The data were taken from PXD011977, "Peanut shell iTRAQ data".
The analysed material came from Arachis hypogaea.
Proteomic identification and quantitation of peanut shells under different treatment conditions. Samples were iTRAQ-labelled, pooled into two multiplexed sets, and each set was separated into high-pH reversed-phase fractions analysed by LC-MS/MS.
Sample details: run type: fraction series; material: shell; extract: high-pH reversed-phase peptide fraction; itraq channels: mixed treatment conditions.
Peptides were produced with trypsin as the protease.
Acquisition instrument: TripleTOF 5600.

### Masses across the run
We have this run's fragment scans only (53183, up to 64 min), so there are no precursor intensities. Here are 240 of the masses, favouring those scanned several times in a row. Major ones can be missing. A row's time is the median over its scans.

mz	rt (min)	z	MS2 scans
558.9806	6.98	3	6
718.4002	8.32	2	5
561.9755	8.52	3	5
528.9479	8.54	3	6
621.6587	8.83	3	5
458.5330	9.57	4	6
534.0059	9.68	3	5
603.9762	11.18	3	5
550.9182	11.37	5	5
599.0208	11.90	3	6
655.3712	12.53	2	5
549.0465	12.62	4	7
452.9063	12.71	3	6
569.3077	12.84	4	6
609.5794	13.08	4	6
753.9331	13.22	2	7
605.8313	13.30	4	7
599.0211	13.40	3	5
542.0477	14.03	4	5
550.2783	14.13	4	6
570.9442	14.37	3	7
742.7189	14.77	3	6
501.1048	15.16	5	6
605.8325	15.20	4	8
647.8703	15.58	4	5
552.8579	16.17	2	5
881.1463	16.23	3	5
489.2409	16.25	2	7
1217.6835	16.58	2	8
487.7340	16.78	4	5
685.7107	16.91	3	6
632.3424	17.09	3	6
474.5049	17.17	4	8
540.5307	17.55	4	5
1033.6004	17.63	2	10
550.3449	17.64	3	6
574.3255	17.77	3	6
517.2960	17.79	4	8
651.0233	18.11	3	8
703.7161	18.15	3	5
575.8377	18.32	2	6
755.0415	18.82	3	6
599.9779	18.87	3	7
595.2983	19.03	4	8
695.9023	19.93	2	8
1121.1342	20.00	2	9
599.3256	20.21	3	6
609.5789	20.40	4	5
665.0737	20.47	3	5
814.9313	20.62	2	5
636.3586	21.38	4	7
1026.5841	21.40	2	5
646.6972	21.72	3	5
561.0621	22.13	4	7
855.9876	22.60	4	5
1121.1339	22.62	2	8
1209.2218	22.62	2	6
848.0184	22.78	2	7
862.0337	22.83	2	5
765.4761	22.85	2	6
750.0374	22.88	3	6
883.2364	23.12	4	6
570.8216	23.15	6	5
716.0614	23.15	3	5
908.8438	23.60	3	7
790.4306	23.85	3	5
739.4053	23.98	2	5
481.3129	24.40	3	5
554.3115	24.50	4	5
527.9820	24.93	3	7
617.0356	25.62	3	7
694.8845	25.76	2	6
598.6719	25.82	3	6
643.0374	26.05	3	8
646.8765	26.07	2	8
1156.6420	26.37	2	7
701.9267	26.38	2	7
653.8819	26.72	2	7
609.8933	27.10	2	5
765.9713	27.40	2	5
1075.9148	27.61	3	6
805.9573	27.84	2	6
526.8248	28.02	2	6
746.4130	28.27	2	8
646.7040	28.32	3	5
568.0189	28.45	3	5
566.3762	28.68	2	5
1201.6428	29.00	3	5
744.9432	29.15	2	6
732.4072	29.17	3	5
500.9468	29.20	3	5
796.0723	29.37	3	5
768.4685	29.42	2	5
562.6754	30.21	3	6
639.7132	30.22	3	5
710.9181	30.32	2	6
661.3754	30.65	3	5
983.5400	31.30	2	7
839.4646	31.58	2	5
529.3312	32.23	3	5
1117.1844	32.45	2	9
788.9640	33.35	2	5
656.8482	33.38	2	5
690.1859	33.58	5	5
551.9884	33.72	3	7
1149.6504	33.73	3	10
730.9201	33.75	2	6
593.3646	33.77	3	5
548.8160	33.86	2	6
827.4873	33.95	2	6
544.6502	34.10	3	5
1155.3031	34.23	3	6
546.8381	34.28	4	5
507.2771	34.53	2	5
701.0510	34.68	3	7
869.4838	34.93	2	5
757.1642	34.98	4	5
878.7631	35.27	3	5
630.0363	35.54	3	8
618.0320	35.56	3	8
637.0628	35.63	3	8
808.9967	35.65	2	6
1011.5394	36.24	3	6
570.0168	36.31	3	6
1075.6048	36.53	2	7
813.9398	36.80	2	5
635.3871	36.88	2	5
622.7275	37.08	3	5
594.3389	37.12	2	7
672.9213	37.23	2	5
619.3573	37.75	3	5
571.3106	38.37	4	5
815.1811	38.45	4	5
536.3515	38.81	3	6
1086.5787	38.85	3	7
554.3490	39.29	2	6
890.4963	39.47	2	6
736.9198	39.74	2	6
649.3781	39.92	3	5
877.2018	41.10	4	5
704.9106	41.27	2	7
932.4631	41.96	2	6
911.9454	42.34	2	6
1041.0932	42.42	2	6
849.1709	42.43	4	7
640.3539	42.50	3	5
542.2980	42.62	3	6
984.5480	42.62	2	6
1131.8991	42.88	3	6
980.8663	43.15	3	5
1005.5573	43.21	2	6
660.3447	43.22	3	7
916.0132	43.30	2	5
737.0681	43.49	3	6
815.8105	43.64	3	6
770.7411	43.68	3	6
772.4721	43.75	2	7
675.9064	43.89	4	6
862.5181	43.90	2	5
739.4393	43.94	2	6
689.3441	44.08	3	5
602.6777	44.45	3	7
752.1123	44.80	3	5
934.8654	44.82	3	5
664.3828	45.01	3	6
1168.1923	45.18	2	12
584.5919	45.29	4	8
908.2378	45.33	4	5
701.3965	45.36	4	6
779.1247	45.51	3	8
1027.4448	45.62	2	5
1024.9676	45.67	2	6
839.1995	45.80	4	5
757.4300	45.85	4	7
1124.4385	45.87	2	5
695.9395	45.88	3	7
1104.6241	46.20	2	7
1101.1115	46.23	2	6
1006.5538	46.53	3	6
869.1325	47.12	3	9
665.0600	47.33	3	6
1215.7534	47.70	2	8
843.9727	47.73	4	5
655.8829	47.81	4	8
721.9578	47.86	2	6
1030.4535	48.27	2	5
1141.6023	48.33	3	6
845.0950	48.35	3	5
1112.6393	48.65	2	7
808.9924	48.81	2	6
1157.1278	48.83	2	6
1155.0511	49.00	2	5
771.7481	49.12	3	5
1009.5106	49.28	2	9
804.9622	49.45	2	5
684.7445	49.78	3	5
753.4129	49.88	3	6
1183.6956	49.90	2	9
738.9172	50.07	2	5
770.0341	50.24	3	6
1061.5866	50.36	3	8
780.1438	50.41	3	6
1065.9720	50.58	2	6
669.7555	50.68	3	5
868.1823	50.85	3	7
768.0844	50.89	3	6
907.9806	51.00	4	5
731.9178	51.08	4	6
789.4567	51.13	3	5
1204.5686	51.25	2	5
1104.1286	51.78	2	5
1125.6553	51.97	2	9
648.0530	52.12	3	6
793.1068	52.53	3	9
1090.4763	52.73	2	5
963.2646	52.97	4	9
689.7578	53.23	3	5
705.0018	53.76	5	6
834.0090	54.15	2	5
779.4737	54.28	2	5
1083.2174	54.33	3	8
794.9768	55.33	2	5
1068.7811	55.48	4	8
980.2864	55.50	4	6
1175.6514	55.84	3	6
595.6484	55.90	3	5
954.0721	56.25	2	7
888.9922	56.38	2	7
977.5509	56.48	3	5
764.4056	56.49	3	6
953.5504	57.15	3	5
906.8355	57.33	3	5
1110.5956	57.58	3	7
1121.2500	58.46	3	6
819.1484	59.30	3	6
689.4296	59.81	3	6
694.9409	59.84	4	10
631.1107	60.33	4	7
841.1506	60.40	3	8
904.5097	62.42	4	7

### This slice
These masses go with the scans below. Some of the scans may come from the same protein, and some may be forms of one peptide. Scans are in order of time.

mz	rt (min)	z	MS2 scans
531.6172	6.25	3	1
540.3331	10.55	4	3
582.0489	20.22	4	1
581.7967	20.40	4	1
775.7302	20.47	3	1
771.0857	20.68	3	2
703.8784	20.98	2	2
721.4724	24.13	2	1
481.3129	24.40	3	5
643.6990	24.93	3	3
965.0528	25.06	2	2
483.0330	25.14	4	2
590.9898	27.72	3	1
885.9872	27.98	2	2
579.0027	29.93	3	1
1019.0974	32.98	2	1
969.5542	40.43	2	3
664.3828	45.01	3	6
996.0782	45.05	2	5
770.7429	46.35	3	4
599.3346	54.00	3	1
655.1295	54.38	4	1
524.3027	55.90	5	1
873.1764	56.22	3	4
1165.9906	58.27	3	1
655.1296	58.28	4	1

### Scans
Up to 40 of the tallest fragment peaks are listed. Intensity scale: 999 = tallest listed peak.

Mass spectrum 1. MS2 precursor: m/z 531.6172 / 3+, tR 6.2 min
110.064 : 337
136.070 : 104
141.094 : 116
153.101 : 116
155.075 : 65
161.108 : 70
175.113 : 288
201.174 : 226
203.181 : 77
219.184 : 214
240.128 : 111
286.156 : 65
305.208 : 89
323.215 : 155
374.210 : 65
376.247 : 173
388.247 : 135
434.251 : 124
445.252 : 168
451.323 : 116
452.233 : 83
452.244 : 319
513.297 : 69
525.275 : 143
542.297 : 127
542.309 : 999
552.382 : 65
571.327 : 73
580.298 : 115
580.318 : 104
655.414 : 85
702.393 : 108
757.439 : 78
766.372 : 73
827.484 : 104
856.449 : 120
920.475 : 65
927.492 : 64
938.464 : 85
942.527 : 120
Peptide call: [iTRAQ8plex]-M[Oxidation]QADATLPAAQR
Probability correct: 0.99
Annotated peaks: y(3) = 374.210, y(4) = 445.252, y(5) = 542.309, y(8) = 827.484, b(1) = 452.244, b(2) = 580.298, b(4) = 766.372, b(6) = 938.464, y(2)-NH3 = 286.156, y(5)-NH3 = 525.275

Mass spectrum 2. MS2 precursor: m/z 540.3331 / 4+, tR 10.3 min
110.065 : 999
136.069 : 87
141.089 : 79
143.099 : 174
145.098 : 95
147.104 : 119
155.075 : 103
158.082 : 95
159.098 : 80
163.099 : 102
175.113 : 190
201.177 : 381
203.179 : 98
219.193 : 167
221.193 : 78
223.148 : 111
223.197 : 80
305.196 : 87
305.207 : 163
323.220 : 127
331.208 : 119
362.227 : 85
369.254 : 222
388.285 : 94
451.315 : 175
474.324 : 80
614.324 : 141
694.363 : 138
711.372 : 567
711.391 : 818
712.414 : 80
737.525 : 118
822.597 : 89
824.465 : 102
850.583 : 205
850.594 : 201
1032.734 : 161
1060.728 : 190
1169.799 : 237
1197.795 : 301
Peptide call: [iTRAQ8plex]-K[iTRAQ8plex]IPIHHIPGPEGVR
Probability correct: 0.99
Annotated peaks: y(3) = 331.208, y(6) = 614.324, y(7) = 711.372, y(8) = 824.465, y(13)^2 = 711.391, b(1) = 737.525, b(1)^2 = 369.254, b(2) = 850.594, b(3)^2 = 474.324, b(4) = 1060.728, b(5) = 1197.795, y(7)-NH3 = 694.363, a(2) = 822.597, a(4) = 1032.734, a(5) = 1169.799

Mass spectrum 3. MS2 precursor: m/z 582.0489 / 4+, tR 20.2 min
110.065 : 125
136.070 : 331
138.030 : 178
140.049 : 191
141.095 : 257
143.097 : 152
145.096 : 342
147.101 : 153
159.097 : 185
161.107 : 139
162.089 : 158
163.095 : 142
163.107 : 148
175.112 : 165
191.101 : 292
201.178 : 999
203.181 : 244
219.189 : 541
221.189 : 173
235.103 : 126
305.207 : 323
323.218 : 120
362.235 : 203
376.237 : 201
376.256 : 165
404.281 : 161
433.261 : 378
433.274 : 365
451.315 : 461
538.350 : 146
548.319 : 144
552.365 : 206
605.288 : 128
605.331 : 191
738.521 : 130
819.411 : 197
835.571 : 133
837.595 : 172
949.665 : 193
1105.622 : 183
Peptide call: [iTRAQ8plex]-GADGVDAN[Deamidated]GNSFDFTTK[iTRAQ8plex]
Probability correct: 0.60
Next best: [iTRAQ8plex]-GADGVDANGN[Deamidated]SFDFTTK[iTRAQ8plex] 0.10; [iTRAQ8plex]-GADGVDANGNSFDFTTK[iTRAQ8plex] picked at isotope +1 0.10; other 0.20
Annotated peaks (best match): y(1) = 451.315, y(2) = 552.365, b(1) = 362.235, b(2) = 433.274, b(4) = 605.331, b(6) = 819.411

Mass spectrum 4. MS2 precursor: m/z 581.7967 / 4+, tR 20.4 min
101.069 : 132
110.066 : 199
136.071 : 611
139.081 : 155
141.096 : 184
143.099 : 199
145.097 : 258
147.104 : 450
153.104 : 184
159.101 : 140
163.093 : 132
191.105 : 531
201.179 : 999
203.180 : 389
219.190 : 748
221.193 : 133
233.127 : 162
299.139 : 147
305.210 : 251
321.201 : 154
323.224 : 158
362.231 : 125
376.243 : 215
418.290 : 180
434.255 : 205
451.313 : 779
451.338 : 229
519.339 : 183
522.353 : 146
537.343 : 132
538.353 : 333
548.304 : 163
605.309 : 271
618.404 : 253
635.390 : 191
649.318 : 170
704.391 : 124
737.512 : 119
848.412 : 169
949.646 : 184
Peptide call: [iTRAQ8plex]-GADGVDANGNSFDFTTK[iTRAQ8plex]
Probability correct: 0.55
Next best: other 0.45
Annotated peaks: y(1) = 451.313, b(1) = 362.231, b(3) = 548.304, b(4) = 605.309, b(5) = 704.391, y(3)-H2O = 635.390, cleaved tag = 305.210

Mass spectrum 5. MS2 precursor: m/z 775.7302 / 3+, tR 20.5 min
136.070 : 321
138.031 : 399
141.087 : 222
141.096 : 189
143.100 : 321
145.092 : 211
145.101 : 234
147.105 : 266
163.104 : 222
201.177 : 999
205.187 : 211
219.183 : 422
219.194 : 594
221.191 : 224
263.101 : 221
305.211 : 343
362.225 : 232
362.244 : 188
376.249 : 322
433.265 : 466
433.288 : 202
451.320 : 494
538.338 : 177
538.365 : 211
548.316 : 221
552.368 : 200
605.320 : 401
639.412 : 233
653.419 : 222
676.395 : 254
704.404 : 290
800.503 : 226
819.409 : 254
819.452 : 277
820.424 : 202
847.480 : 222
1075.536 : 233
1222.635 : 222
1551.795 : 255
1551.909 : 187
Peptide call: [iTRAQ8plex]-GADGVDAN[Deamidated]GNSFDFTTK[iTRAQ8plex]
Probability correct: 0.60
Next best: [iTRAQ8plex]-GADGVDANGN[Deamidated]SFDFTTK[iTRAQ8plex] 0.10; [iTRAQ8plex]-GADGVDANGNSFDFTTK[iTRAQ8plex] picked at isotope +1 0.10; other 0.20
Annotated peaks (best match): y(1) = 451.320, y(2) = 552.368, y(3) = 653.419, b(2) = 433.265, b(4) = 605.320, b(6) = 819.409, cleaved tag = 305.211

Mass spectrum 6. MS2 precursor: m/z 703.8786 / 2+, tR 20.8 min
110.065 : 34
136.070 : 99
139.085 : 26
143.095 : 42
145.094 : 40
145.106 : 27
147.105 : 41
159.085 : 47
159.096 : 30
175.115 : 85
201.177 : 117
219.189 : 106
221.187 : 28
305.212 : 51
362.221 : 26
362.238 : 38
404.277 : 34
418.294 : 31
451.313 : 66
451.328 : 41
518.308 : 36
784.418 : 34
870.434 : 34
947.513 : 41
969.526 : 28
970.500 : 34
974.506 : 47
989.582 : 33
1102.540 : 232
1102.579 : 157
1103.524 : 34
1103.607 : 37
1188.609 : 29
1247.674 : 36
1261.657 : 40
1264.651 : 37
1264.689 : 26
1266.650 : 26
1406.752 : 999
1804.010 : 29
Peptide call: [iTRAQ8plex]-GASYTYWVR
Probability correct: 0.65
Next best: [iTRAQ8plex]-GRGGEEERGR 0.05; other 0.30
Annotated peaks (best match): b(1) = 362.238, b(5) = 784.418, cleaved tag = 305.212

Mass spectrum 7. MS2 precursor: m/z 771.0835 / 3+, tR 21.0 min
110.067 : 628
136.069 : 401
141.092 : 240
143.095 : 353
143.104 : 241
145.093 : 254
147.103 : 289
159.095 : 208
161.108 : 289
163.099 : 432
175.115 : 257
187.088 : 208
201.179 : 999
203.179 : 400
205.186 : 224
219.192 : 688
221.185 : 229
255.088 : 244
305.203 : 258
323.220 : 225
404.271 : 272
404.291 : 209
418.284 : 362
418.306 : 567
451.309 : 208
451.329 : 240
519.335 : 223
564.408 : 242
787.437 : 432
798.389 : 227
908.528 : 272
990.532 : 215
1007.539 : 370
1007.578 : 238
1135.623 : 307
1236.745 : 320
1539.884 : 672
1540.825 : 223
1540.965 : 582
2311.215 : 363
Peptide call: [iTRAQ8plex]-ITFQNMHQGYPTETLAR
Probability correct: 0.50
Next best: other 0.50
Annotated peaks: y(7) = 787.437, b(2) = 519.335, b(5) = 908.528

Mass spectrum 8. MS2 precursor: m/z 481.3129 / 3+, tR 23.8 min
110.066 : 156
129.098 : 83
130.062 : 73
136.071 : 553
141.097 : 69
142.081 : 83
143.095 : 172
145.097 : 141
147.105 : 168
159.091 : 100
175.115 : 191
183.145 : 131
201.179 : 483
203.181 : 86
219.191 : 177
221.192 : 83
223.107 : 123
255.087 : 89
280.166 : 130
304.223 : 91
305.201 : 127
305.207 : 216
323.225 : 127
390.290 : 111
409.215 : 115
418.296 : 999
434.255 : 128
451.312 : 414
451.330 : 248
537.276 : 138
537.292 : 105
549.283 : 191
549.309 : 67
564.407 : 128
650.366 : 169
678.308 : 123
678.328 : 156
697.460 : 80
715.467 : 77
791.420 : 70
Peptide call: [iTRAQ8plex]-IPISYIK[iTRAQ8plex]
Probability correct: 0.99
Annotated peaks: y(1) = 451.312, y(2) = 564.407, b(1) = 418.296, b(4) = 715.467, b(4)-H2O = 697.460

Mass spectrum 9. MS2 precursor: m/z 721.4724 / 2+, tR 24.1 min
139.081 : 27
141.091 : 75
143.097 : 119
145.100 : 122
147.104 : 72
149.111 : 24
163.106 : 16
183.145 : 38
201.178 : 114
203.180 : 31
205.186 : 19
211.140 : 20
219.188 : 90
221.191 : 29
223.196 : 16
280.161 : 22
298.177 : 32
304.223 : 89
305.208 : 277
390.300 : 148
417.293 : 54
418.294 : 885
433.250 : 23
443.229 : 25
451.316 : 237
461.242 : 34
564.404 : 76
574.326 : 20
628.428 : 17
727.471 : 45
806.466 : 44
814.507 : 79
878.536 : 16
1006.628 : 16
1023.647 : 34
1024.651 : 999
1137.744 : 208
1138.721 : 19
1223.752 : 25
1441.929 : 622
The same neutral mass as scan 8, at another charge and at about the same time. Shared peaks include scan 8's b(1), y(1) and y(2).
Peptide call: [iTRAQ8plex]-IPISYIK[iTRAQ8plex]
Probability correct: 0.99
Annotated peaks: y(1) = 451.316, y(2) = 564.404, y(3) = 727.471, y(4) = 814.507, y(6) = 1024.651, b(1) = 418.294, b(3) = 628.428, b(5) = 878.536, y(6)-H2O = 1006.628, a(1) = 390.300, p = 1441.929, PIS internal = 298.177, PISY internal = 461.242, PISYI internal = 574.326

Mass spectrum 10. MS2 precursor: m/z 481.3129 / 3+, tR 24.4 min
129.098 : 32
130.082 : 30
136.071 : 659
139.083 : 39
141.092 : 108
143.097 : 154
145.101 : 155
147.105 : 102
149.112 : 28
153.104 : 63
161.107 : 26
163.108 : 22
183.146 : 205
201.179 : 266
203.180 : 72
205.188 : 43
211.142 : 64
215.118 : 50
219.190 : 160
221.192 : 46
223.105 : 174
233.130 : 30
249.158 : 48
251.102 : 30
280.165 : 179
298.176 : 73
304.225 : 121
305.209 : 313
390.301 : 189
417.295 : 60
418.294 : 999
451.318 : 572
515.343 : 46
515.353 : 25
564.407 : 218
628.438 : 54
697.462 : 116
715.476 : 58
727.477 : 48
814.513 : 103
The same precursor as scan 8. Recurring here: scan 8's b(1), b(4), y(1) and y(2).
Peptide call: [iTRAQ8plex]-IPISYIK[iTRAQ8plex]
Probability correct: 0.99
Annotated peaks: y(1) = 451.318, y(2) = 564.407, y(3) = 727.477, y(4) = 814.513, b(1) = 418.294, b(2) = 515.353, b(3) = 628.438, b(4) = 715.476, b(4)-H2O = 697.462, a(1) = 390.301, PIS internal = 298.176

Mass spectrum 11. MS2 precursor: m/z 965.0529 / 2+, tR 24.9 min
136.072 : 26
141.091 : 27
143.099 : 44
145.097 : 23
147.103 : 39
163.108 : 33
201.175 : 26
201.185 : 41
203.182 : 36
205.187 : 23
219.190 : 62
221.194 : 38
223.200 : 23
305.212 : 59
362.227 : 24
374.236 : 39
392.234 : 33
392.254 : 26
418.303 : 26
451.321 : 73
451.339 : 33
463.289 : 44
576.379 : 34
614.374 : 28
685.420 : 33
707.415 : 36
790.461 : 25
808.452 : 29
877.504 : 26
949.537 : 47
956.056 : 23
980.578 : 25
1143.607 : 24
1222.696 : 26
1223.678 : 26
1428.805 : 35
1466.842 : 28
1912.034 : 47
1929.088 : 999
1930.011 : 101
Peptide call: [iTRAQ8plex]-SALMTTAYTAYK[iTRAQ8plex]
Probability correct: 0.90
Annotated peaks: y(1) = 451.321, y(2) = 614.374, y(3) = 685.420, y(5) = 949.537, b(1) = 392.254, b(2) = 463.289, b(3) = 576.379, b(4) = 707.415, b(5) = 808.452, b(8) = 1143.607, b(5)-H2O = 790.461, cleaved tag = 305.212

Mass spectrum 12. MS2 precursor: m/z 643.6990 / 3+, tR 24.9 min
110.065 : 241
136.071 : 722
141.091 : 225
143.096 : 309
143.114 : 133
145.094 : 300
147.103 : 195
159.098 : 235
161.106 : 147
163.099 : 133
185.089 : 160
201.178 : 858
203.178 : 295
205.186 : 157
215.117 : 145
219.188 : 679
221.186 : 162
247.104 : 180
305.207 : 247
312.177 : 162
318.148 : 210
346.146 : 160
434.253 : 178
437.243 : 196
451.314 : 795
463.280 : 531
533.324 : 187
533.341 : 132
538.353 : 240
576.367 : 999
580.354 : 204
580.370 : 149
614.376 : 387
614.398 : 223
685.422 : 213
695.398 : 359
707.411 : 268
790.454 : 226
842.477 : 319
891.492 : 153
Same neutral mass as scan 11, in a different charge state and at about the same time. Shared peaks include scan 11's b(2), b(3), b(4), y(1), y(2) and y(3).
Peptide call: [iTRAQ8plex]-SALMTTAYTAYK[iTRAQ8plex]
Probability correct: 0.99
Annotated peaks: y(1) = 451.314, y(2) = 614.376, y(3) = 685.422, b(2) = 463.280, b(3) = 576.367, b(4) = 707.411, b(5)-H2O = 790.454, b(6)-H2O = 891.492

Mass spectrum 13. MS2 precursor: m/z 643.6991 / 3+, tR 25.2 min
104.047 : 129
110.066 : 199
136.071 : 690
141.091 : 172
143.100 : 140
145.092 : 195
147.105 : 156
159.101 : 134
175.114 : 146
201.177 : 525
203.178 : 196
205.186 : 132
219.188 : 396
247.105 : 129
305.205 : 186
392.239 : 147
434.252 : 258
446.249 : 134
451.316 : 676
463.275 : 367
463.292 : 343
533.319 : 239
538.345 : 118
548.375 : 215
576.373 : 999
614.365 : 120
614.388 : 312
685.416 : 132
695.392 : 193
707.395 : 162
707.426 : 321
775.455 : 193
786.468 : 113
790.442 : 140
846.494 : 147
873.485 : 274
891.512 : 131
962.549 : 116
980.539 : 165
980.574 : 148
Same precursor as scan 12 and at about the same time. The peaks in common include that scan's b(2), b(3), b(4), y(1), y(2) and y(3).
Peptide call: [iTRAQ8plex]-SALMTTAYTAYK[iTRAQ8plex]
Probability correct: 0.99
Annotated peaks: y(1) = 451.316, y(2) = 614.388, y(3) = 685.416, y(4) = 786.468, b(1) = 392.239, b(2) = 463.275, b(3) = 576.373, b(4) = 707.395, b(7) = 980.539, b(5)-H2O = 790.442, a(3) = 548.375

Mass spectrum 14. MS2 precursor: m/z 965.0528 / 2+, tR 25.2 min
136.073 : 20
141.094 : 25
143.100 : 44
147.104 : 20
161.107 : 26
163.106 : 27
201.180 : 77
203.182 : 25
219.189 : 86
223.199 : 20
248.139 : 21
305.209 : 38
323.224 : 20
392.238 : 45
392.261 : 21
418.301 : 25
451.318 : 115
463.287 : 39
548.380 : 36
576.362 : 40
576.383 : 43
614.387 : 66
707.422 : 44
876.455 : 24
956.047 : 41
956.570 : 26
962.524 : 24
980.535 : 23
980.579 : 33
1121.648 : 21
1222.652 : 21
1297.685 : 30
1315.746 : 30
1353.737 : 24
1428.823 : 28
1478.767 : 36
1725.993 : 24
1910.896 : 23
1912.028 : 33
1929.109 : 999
Same precursor as scan 11 and at about the same time. The peaks in common include scan 11's b(2), y(1) and y(2).
Peptide call: [iTRAQ8plex]-SALMTTAYTAYK[iTRAQ8plex]
Probability correct: 0.99
Annotated peaks: y(1) = 451.318, y(2) = 614.387, y(8) = 1222.652, b(1) = 392.238, b(2) = 463.287, b(3) = 576.362, b(7) = 980.535, b(11) = 1478.767, b(7)-H2O = 962.524, b(10)-H2O = 1297.685, a(3) = 548.380, p-H2O^2 = 956.047, Y immonium = 136.073

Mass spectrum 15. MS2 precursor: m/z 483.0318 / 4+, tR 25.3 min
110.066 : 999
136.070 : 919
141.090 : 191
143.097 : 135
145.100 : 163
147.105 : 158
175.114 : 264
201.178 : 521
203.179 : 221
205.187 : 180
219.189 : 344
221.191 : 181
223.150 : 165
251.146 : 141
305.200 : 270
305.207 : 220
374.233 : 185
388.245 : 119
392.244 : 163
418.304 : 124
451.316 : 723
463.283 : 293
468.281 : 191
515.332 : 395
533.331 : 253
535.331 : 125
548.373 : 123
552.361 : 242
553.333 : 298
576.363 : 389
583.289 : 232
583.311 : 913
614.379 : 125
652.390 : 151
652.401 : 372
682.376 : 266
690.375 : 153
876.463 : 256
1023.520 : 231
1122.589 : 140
Same neutral mass as scan 11, in a different charge state and at about the same time. Recurring here: that scan's b(1), b(2), y(1) and y(2).
Peptide call: [iTRAQ8plex]-SALMTTAYTAYK[iTRAQ8plex]
Probability correct: 0.90
Annotated peaks: y(1) = 451.316, y(2) = 614.379, b(1) = 392.244, b(2) = 463.283, b(3) = 576.363, a(3) = 548.373

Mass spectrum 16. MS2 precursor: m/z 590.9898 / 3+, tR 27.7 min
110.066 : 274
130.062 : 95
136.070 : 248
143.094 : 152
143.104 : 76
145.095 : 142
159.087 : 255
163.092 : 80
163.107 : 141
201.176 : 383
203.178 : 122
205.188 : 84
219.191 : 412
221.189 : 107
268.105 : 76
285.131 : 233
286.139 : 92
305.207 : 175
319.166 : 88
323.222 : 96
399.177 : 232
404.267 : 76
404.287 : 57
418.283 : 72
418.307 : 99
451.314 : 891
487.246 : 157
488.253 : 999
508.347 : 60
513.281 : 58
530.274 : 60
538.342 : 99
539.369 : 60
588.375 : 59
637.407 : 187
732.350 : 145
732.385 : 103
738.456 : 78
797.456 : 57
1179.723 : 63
Peptide call: FHNIYGPFGTWK[iTRAQ8plex]
Probability correct: 0.99
Annotated peaks: y(1) = 451.314, y(2) = 637.407, y(3) = 738.456, b(2) = 285.131, b(3) = 399.177, b(6) = 732.350

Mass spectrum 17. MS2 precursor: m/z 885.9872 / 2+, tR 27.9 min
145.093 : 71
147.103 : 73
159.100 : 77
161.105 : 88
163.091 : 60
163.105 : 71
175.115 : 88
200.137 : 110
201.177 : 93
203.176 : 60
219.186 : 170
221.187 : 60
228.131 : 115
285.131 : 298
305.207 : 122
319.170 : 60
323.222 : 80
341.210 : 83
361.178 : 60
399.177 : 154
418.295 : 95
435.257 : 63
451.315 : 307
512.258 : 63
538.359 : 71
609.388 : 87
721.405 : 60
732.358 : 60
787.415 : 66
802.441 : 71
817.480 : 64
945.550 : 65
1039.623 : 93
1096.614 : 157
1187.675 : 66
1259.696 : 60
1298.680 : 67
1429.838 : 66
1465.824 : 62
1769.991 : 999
The same neutral mass as scan 16, in a different charge state and at about the same time. Shared peaks include that scan's b(2), b(3), b(6) and y(1).
Peptide call: FHNIYGPFGTWK[iTRAQ8plex]
Probability correct: 0.99
Annotated peaks: y(1) = 451.315, y(7) = 1096.614, y(8) = 1259.696, b(2) = 285.131, b(3) = 399.177, b(4) = 512.258, b(6) = 732.358, y(3)-NH3 = 721.405

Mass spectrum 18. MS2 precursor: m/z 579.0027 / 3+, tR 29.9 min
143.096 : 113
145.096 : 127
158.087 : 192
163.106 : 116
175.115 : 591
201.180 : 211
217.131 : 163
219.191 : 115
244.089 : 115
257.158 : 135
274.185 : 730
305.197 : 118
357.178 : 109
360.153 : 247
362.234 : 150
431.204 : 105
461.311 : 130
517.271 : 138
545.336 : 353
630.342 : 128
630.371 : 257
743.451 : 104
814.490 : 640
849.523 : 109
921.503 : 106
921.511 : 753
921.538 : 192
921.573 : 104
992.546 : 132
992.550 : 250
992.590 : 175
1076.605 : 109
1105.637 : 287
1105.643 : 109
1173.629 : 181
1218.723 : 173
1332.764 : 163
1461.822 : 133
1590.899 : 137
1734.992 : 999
Peptide call: [iTRAQ8plex]-TRPFDAILNEVR
Probability correct: 0.99
Annotated peaks: y(2) = 274.185, y(4) = 517.271, y(6) = 743.451, y(7) = 814.490, y(10) = 1173.629, b(5) = 921.511, b(6) = 992.546, b(7) = 1105.637, b(8) = 1218.723, b(9) = 1332.764, b(10) = 1461.822, y(2)-NH3 = 257.158, b(2)-NH3 = 545.336, p = 1734.992, LNE internal = 357.178

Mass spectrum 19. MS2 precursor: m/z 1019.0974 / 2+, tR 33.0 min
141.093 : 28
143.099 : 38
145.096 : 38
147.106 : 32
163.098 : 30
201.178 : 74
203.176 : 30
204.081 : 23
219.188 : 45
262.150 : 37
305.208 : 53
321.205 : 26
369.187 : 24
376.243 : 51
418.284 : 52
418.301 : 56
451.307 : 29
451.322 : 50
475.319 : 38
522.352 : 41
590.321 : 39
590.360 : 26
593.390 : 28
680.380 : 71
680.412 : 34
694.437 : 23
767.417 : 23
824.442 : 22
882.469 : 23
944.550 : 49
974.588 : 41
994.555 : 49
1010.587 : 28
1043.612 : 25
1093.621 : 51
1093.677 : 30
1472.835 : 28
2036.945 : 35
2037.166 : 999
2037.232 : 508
Peptide call: [iTRAQ8plex]-LFDSGGLVSYTAAK[iTRAQ8plex]
Probability correct: 0.99
Annotated peaks: y(1) = 451.322, y(2) = 522.352, y(3) = 593.390, y(4) = 694.437, y(6) = 944.550, y(7) = 1043.612, b(1) = 418.301, b(3) = 680.380, b(4) = 767.417, b(5) = 824.442, b(7) = 994.555, b(8) = 1093.621

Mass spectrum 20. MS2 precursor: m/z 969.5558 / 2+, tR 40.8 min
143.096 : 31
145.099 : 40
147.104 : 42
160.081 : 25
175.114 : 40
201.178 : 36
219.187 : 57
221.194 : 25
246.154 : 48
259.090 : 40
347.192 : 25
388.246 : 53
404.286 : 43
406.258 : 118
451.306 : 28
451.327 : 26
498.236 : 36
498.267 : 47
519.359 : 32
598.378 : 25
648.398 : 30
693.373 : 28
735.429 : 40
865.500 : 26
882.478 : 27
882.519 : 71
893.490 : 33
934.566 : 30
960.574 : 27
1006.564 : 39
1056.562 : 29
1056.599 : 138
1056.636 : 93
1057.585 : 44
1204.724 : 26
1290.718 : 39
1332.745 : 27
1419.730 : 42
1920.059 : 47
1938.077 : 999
Peptide call: [iTRAQ8plex]-TIESFPPIVFAGEAR
Probability correct: 0.90
Annotated peaks: y(2) = 246.154, y(10) = 1056.599, y(13) = 1419.730, b(1) = 406.258, b(3) = 648.398, b(4) = 735.429, b(5) = 882.478, p = 1938.077

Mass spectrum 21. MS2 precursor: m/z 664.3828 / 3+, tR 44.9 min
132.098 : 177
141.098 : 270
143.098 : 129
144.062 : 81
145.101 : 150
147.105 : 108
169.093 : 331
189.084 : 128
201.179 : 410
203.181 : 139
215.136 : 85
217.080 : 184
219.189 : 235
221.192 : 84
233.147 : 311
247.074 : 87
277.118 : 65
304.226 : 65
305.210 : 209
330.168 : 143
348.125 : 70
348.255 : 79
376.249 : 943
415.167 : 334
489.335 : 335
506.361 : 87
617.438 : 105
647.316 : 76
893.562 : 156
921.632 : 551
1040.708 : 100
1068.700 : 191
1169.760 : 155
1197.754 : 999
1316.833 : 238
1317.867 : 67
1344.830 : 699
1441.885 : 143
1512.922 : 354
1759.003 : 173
Peptide call: [iTRAQ8plex]-AIK[iTRAQ8plex]FEFPAMDTL
Probability correct: 0.99
Annotated peaks: y(2) = 233.147, y(6) = 647.316, b(1) = 376.249, b(2) = 489.335, b(3) = 921.632, b(4) = 1068.700, b(5) = 1197.754, b(6) = 1344.830, b(7) = 1441.885, b(8) = 1512.922, b(10) = 1759.003, y(2)-H2O = 215.136, y(3)-H2O = 330.168, a(1) = 348.255, a(4) = 1040.708, a(5) = 1169.760, a(6) = 1316.833, FE internal = 277.118, MDT internal = 348.125, PAMD internal = 415.167

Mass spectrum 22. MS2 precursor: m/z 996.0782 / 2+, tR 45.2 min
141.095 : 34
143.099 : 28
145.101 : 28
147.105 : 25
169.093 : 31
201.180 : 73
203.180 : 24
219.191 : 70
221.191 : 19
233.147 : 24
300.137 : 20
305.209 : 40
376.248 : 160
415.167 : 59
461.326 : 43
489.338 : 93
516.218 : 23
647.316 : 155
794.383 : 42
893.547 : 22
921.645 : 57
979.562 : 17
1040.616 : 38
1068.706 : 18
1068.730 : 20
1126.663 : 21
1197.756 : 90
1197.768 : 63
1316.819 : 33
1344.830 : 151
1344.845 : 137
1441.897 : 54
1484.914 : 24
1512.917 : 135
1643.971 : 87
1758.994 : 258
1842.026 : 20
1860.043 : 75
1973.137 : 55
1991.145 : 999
The same neutral mass as scan 21, in a different charge state and at about the same time. The peaks in common include scan 21's b(4), b(5), b(6), b(7), b(8), b(10), y(2) and y(6).
Peptide call: [iTRAQ8plex]-AIK[iTRAQ8plex]FEFPAMDTL
Probability correct: 0.99
Annotated peaks: y(2) = 233.147, y(6) = 647.316, y(7) = 794.383, b(1) = 376.248, b(2) = 489.338, b(3) = 921.645, b(4) = 1068.706, b(5) = 1197.756, b(6) = 1344.830, b(7) = 1441.897, b(8) = 1512.917, b(9) = 1643.971, b(10) = 1758.994, b(11) = 1860.043, b(11)-H2O = 1842.026, a(8) = 1484.914, PAMD internal = 415.167, PAMDT internal = 516.218

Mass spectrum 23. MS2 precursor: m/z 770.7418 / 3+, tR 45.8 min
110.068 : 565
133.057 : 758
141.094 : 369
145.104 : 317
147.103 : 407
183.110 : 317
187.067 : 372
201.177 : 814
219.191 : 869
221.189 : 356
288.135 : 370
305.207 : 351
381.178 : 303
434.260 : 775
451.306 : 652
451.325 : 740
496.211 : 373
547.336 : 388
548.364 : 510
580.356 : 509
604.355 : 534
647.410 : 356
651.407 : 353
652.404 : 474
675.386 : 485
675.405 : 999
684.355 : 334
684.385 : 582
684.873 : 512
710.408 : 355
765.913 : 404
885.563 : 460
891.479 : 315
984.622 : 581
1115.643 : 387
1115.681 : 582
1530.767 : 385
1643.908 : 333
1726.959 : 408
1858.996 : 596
Peptide call: [iTRAQ8plex]-ELGAPIVMHDYLTGGFTAN
Probability correct: 0.99
Annotated peaks: b(1) = 434.260, b(2) = 547.336, b(3) = 604.355, b(4) = 675.405, b(7) = 984.622, b(8) = 1115.643, b(10)^2 = 684.385, b(11) = 1530.767, b(11)^2 = 765.913, b(12) = 1643.908, b(15) = 1858.996, b(13)-H2O = 1726.959, a(4) = 647.410

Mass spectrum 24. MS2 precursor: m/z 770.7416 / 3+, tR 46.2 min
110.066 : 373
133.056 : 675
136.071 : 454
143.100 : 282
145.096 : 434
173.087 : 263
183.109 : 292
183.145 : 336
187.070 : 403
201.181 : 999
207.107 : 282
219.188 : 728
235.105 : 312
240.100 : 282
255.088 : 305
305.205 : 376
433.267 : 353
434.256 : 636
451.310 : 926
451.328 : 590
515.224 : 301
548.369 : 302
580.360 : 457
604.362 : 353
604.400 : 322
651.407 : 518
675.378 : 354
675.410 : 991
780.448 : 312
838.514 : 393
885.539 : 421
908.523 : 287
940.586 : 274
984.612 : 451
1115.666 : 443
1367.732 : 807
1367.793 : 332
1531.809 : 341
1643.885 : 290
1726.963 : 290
Same precursor as scan 23 and at about the same time. Shared peaks include that scan's b(1), b(3), b(4), b(7), b(8) and b(12).
Peptide call: [iTRAQ8plex]-ELGAPIVMHDYLTGGFTAN
Probability correct: 0.90
Annotated peaks: b(1) = 434.256, b(3) = 604.362, b(4) = 675.410, b(6) = 885.539, b(7) = 984.612, b(8) = 1115.666, b(10) = 1367.732, b(12) = 1643.885, y(2)-NH3 = 187.070

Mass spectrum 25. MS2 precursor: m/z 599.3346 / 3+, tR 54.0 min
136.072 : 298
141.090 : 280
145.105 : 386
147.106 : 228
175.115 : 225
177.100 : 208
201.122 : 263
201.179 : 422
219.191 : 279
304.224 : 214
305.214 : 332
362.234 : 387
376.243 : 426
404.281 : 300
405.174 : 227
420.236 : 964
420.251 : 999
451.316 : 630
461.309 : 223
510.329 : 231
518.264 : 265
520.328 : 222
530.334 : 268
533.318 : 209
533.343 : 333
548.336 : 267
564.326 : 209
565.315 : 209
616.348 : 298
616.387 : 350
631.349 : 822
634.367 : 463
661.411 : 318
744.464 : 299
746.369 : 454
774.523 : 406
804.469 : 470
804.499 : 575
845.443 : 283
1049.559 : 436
Peptide call: [iTRAQ8plex]-DITLGFVDLLRDD
Probability correct: 0.99
Annotated peaks: y(3) = 405.174, y(4) = 518.264, y(5) = 631.349, y(6) = 746.369, y(7) = 845.443, b(1) = 420.236, b(2) = 533.318, b(3) = 634.367, b(5) = 804.469, cleaved tag = 305.214

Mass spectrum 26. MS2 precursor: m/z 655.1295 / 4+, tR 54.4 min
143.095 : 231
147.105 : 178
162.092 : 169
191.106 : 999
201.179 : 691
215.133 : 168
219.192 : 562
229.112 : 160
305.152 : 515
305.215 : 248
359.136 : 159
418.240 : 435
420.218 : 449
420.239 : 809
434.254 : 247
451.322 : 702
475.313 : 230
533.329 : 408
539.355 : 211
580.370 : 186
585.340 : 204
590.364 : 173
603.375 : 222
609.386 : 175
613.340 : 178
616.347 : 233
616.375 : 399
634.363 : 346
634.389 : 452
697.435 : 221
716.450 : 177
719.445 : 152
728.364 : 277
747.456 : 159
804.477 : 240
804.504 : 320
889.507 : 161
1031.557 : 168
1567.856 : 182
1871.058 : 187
Compared with scan 25, this peptide measures about 821.51 Da heavier. Recurring here: scan 25's b(1), b(2), b(3) and b(5). Moved by the same mass: that scan's y(6) to 1567.856 (y(10) here).
Peptide call: [iTRAQ8plex]-DITLGFVDLLRDDFIEK[iTRAQ8plex]
Probability correct: 0.99
Annotated peaks: y(1) = 451.322, y(2) = 580.370, y(10) = 1567.856, y(13) = 1871.058, b(1) = 420.239, b(2) = 533.329, b(3) = 634.363, b(4) = 747.456, b(5) = 804.477, cleaved tag = 305.215

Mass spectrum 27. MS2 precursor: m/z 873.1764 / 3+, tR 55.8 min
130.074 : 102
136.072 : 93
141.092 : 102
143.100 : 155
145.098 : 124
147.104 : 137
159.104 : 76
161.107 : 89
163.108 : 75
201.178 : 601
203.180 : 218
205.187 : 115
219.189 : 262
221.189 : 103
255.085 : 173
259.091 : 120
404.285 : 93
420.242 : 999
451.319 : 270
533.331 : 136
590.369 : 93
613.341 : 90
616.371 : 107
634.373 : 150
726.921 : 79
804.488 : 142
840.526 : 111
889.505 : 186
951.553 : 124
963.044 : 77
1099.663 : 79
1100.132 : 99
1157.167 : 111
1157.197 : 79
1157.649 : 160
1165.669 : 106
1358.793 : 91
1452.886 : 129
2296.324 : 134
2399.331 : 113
Same neutral mass as scan 26, in a different charge state. Shared peaks include scan 26's b(1), b(2), b(3), b(5) and y(1).
Peptide call: [iTRAQ8plex]-DITLGFVDLLRDDFIEK[iTRAQ8plex]
Probability correct: 0.99
Annotated peaks: y(1) = 451.319, y(4) = 840.526, y(9)^2 = 726.921, b(1) = 420.242, b(2) = 533.331, b(3) = 634.373, b(5) = 804.488, b(6) = 951.553, b(8) = 1165.669, b(13)^2 = 889.505, b(14)^2 = 963.044, b(3)-H2O = 616.371

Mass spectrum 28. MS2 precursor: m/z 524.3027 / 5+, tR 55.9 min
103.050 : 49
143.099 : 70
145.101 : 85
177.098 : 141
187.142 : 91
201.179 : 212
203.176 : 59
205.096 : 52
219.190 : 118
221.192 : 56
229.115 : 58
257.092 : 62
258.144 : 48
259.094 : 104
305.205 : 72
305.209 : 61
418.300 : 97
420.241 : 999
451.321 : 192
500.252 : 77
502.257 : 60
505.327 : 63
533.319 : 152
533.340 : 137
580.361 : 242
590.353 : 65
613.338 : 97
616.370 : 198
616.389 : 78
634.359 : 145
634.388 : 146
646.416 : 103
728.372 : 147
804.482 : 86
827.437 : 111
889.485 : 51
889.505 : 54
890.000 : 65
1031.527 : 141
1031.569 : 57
Same neutral mass as scan 26, at another charge, but 2 min later. Shared peaks include scan 26's b(1), b(2), b(3), b(5), y(1) and y(2).
Peptide call: [iTRAQ8plex]-DITLGFVDLLRDDFIEK[iTRAQ8plex]
Probability correct: 0.90
Annotated peaks: y(1) = 451.321, y(2) = 580.361, b(1) = 420.241, b(2) = 533.319, b(3) = 634.359, b(5) = 804.482, b(13)^2 = 889.485, b(3)-H2O = 616.370, a(2) = 505.327, GF internal = 205.096

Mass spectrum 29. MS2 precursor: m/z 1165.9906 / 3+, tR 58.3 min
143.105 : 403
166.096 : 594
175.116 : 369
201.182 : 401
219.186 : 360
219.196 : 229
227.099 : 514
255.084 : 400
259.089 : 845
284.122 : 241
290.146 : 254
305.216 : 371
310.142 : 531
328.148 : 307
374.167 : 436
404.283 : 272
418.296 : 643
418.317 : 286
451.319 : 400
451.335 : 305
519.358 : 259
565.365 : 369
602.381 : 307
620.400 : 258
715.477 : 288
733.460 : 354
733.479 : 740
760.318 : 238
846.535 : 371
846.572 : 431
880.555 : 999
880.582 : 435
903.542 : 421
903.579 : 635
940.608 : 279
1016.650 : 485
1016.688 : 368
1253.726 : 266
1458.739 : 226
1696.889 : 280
Peptide call: [iTRAQ8plex]-ITTLFPEFEEQGLDDPETILGPLANK[iTRAQ8plex]
Probability correct: 0.90
Annotated peaks: y(1) = 451.319, y(2) = 565.365, y(5) = 846.535, y(6) = 903.542, y(7) = 1016.650, b(1) = 418.296, b(2) = 519.358, b(3) = 620.400, b(4) = 733.479, b(5) = 880.555, b(8) = 1253.726, b(12) = 1696.889, b(3)-H2O = 602.381, b(4)-H2O = 715.477, PEFEEQ internal = 760.318, cleaved tag = 305.216

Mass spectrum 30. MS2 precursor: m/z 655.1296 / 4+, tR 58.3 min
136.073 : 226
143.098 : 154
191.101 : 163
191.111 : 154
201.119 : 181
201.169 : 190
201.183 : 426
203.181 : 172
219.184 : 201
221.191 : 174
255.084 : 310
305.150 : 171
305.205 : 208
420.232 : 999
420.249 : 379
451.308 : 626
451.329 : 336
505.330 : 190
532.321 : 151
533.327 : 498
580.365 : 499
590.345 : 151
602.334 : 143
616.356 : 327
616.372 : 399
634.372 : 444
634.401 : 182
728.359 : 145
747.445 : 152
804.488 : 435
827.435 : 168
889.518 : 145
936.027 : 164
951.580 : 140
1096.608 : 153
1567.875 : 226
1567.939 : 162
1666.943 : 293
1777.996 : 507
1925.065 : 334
The same precursor as scan 26, but 4 min later. Shared peaks include that scan's b(1), b(2), b(3), b(4), b(5), y(1), y(2) and y(10).
Peptide call: [iTRAQ8plex]-DITLGFVDLLRDDFIEK[iTRAQ8plex]
Probability correct: 0.99
Annotated peaks: y(1) = 451.329, y(2) = 580.365, y(10) = 1567.875, y(11) = 1666.943, y(13)^2 = 936.027, b(1) = 420.232, b(2) = 533.327, b(3) = 634.372, b(4) = 747.445, b(5) = 804.488, b(13) = 1777.996, b(14) = 1925.065, b(3)-H2O = 616.356, a(2) = 505.330

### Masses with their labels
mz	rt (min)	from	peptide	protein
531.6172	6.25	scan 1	[iTRAQ8plex]-M[Oxidation]QADATLPAAQR	Mitochondrial dicarboxylate/tricarboxylate transporter DTC (A0A444XBQ4)
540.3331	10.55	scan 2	[iTRAQ8plex]-K[iTRAQ8plex]IPIHHIPGPEGVR	NAD-dependent epimerase/dehydratase domain-containing protein (A0A445CNY6)
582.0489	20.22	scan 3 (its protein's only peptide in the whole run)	[iTRAQ8plex]-GADGVDAN[Deamidated]GNSFDFTTK[iTRAQ8plex] (uncertain)	Serine/threonine-protein phosphatase 2A 55 kDa regulatory subunit B (A0A444XD35), if the peptide is right (rests on one peptide)
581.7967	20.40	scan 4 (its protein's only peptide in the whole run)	[iTRAQ8plex]-GADGVDANGNSFDFTTK[iTRAQ8plex] (uncertain)	Serine/threonine-protein phosphatase 2A 55 kDa regulatory subunit B (A0A444XD35), if the peptide is right (rests on one peptide)
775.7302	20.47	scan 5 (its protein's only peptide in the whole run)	[iTRAQ8plex]-GADGVDAN[Deamidated]GNSFDFTTK[iTRAQ8plex] (uncertain)	Serine/threonine-protein phosphatase 2A 55 kDa regulatory subunit B (A0A444XD35) (rests on one peptide)
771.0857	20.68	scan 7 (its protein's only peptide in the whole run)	[iTRAQ8plex]-ITFQNMHQGYPTETLAR (uncertain)	CRAL-TRIO domain-containing protein (A0A445EWF5), if the peptide is right (rests on one peptide)
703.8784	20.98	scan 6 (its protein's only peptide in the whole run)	[iTRAQ8plex]-GASYTYWVR (uncertain)	Activator of Hsp90 ATPase AHSA1-like N-terminal domain-containing protein (A0A444YZ69), if the peptide is right (rests on one peptide)
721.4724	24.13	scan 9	[iTRAQ8plex]-IPISYIK[iTRAQ8plex]	rbcL
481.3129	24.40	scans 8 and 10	[iTRAQ8plex]-IPISYIK[iTRAQ8plex]	rbcL
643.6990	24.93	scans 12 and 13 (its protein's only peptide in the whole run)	[iTRAQ8plex]-SALMTTAYTAYK[iTRAQ8plex]	Subtilisin-like protease SBT1.7 (A0A445ETI5) (rests on one peptide)
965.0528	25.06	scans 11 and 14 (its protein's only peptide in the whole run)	[iTRAQ8plex]-SALMTTAYTAYK[iTRAQ8plex]	Subtilisin-like protease SBT1.7 (A0A445ETI5) (rests on one peptide)
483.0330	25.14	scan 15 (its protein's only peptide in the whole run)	[iTRAQ8plex]-SALMTTAYTAYK[iTRAQ8plex]	Subtilisin-like protease SBT1.7 (A0A445ETI5) (rests on one peptide)
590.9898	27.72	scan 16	FHNIYGPFGTWK[iTRAQ8plex]	NAD-dependent epimerase/dehydratase domain-containing protein (A0A445CNY6)
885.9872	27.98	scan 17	FHNIYGPFGTWK[iTRAQ8plex]	NAD-dependent epimerase/dehydratase domain-containing protein (A0A445CNY6)
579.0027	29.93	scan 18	[iTRAQ8plex]-TRPFDAILNEVR	Phospho-2-dehydro-3-deoxyheptonate aldolase (A0A444X0M0)
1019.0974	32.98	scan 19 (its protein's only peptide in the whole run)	[iTRAQ8plex]-LFDSGGLVSYTAAK[iTRAQ8plex]	Nuclear pore complex protein NUP43 (A0A445AVB7) (rests on one peptide)
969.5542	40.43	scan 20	[iTRAQ8plex]-TIESFPPIVFAGEAR	Phospho-2-dehydro-3-deoxyheptonate aldolase (A0A444X0M0)
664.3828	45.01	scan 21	[iTRAQ8plex]-AIK[iTRAQ8plex]FEFPAMDTL	rbcL
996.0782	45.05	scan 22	[iTRAQ8plex]-AIK[iTRAQ8plex]FEFPAMDTL	rbcL
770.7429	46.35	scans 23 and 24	[iTRAQ8plex]-ELGAPIVMHDYLTGGFTAN	rbcL
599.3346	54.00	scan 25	[iTRAQ8plex]-DITLGFVDLLRDD	rbcL
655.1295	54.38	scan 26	[iTRAQ8plex]-DITLGFVDLLRDDFIEK[iTRAQ8plex]	rbcL
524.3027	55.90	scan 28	[iTRAQ8plex]-DITLGFVDLLRDDFIEK[iTRAQ8plex]	rbcL
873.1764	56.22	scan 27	[iTRAQ8plex]-DITLGFVDLLRDDFIEK[iTRAQ8plex]	rbcL
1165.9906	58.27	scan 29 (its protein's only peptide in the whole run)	[iTRAQ8plex]-ITTLFPEFEEQGLDDPETILGPLANK[iTRAQ8plex]	E3 UFM1-protein ligase 1 homolog (A0A445E4C2) (rests on one peptide)
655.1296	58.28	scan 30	[iTRAQ8plex]-DITLGFVDLLRDDFIEK[iTRAQ8plex]	rbcL

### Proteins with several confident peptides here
- Scans 2, 16 and 17: 2 peptides of NAD-dependent epimerase/dehydratase domain-containing protein (Ahy_A06g027525, A0A445CNY6). These scans cover residues 200-211 and 290-303 of its 376 residues.
- Scans 8, 9, 10, 21, 22, 23, 24, 25, 26, 27, 28 and 30: 5 peptides of Ribulose bisphosphate carboxylase large chain (rbcL, A0A191UJ50). These scans cover residues 140-146, 259-277, 340-356 and 464-475 of its 475 residues.
- Scans 18 and 20: 2 peptides of Phospho-2-dehydro-3-deoxyheptonate aldolase (Ahy_B10g101915, A0A444X0M0). These scans cover residues 104-118 and 436-447 of its 531 residues.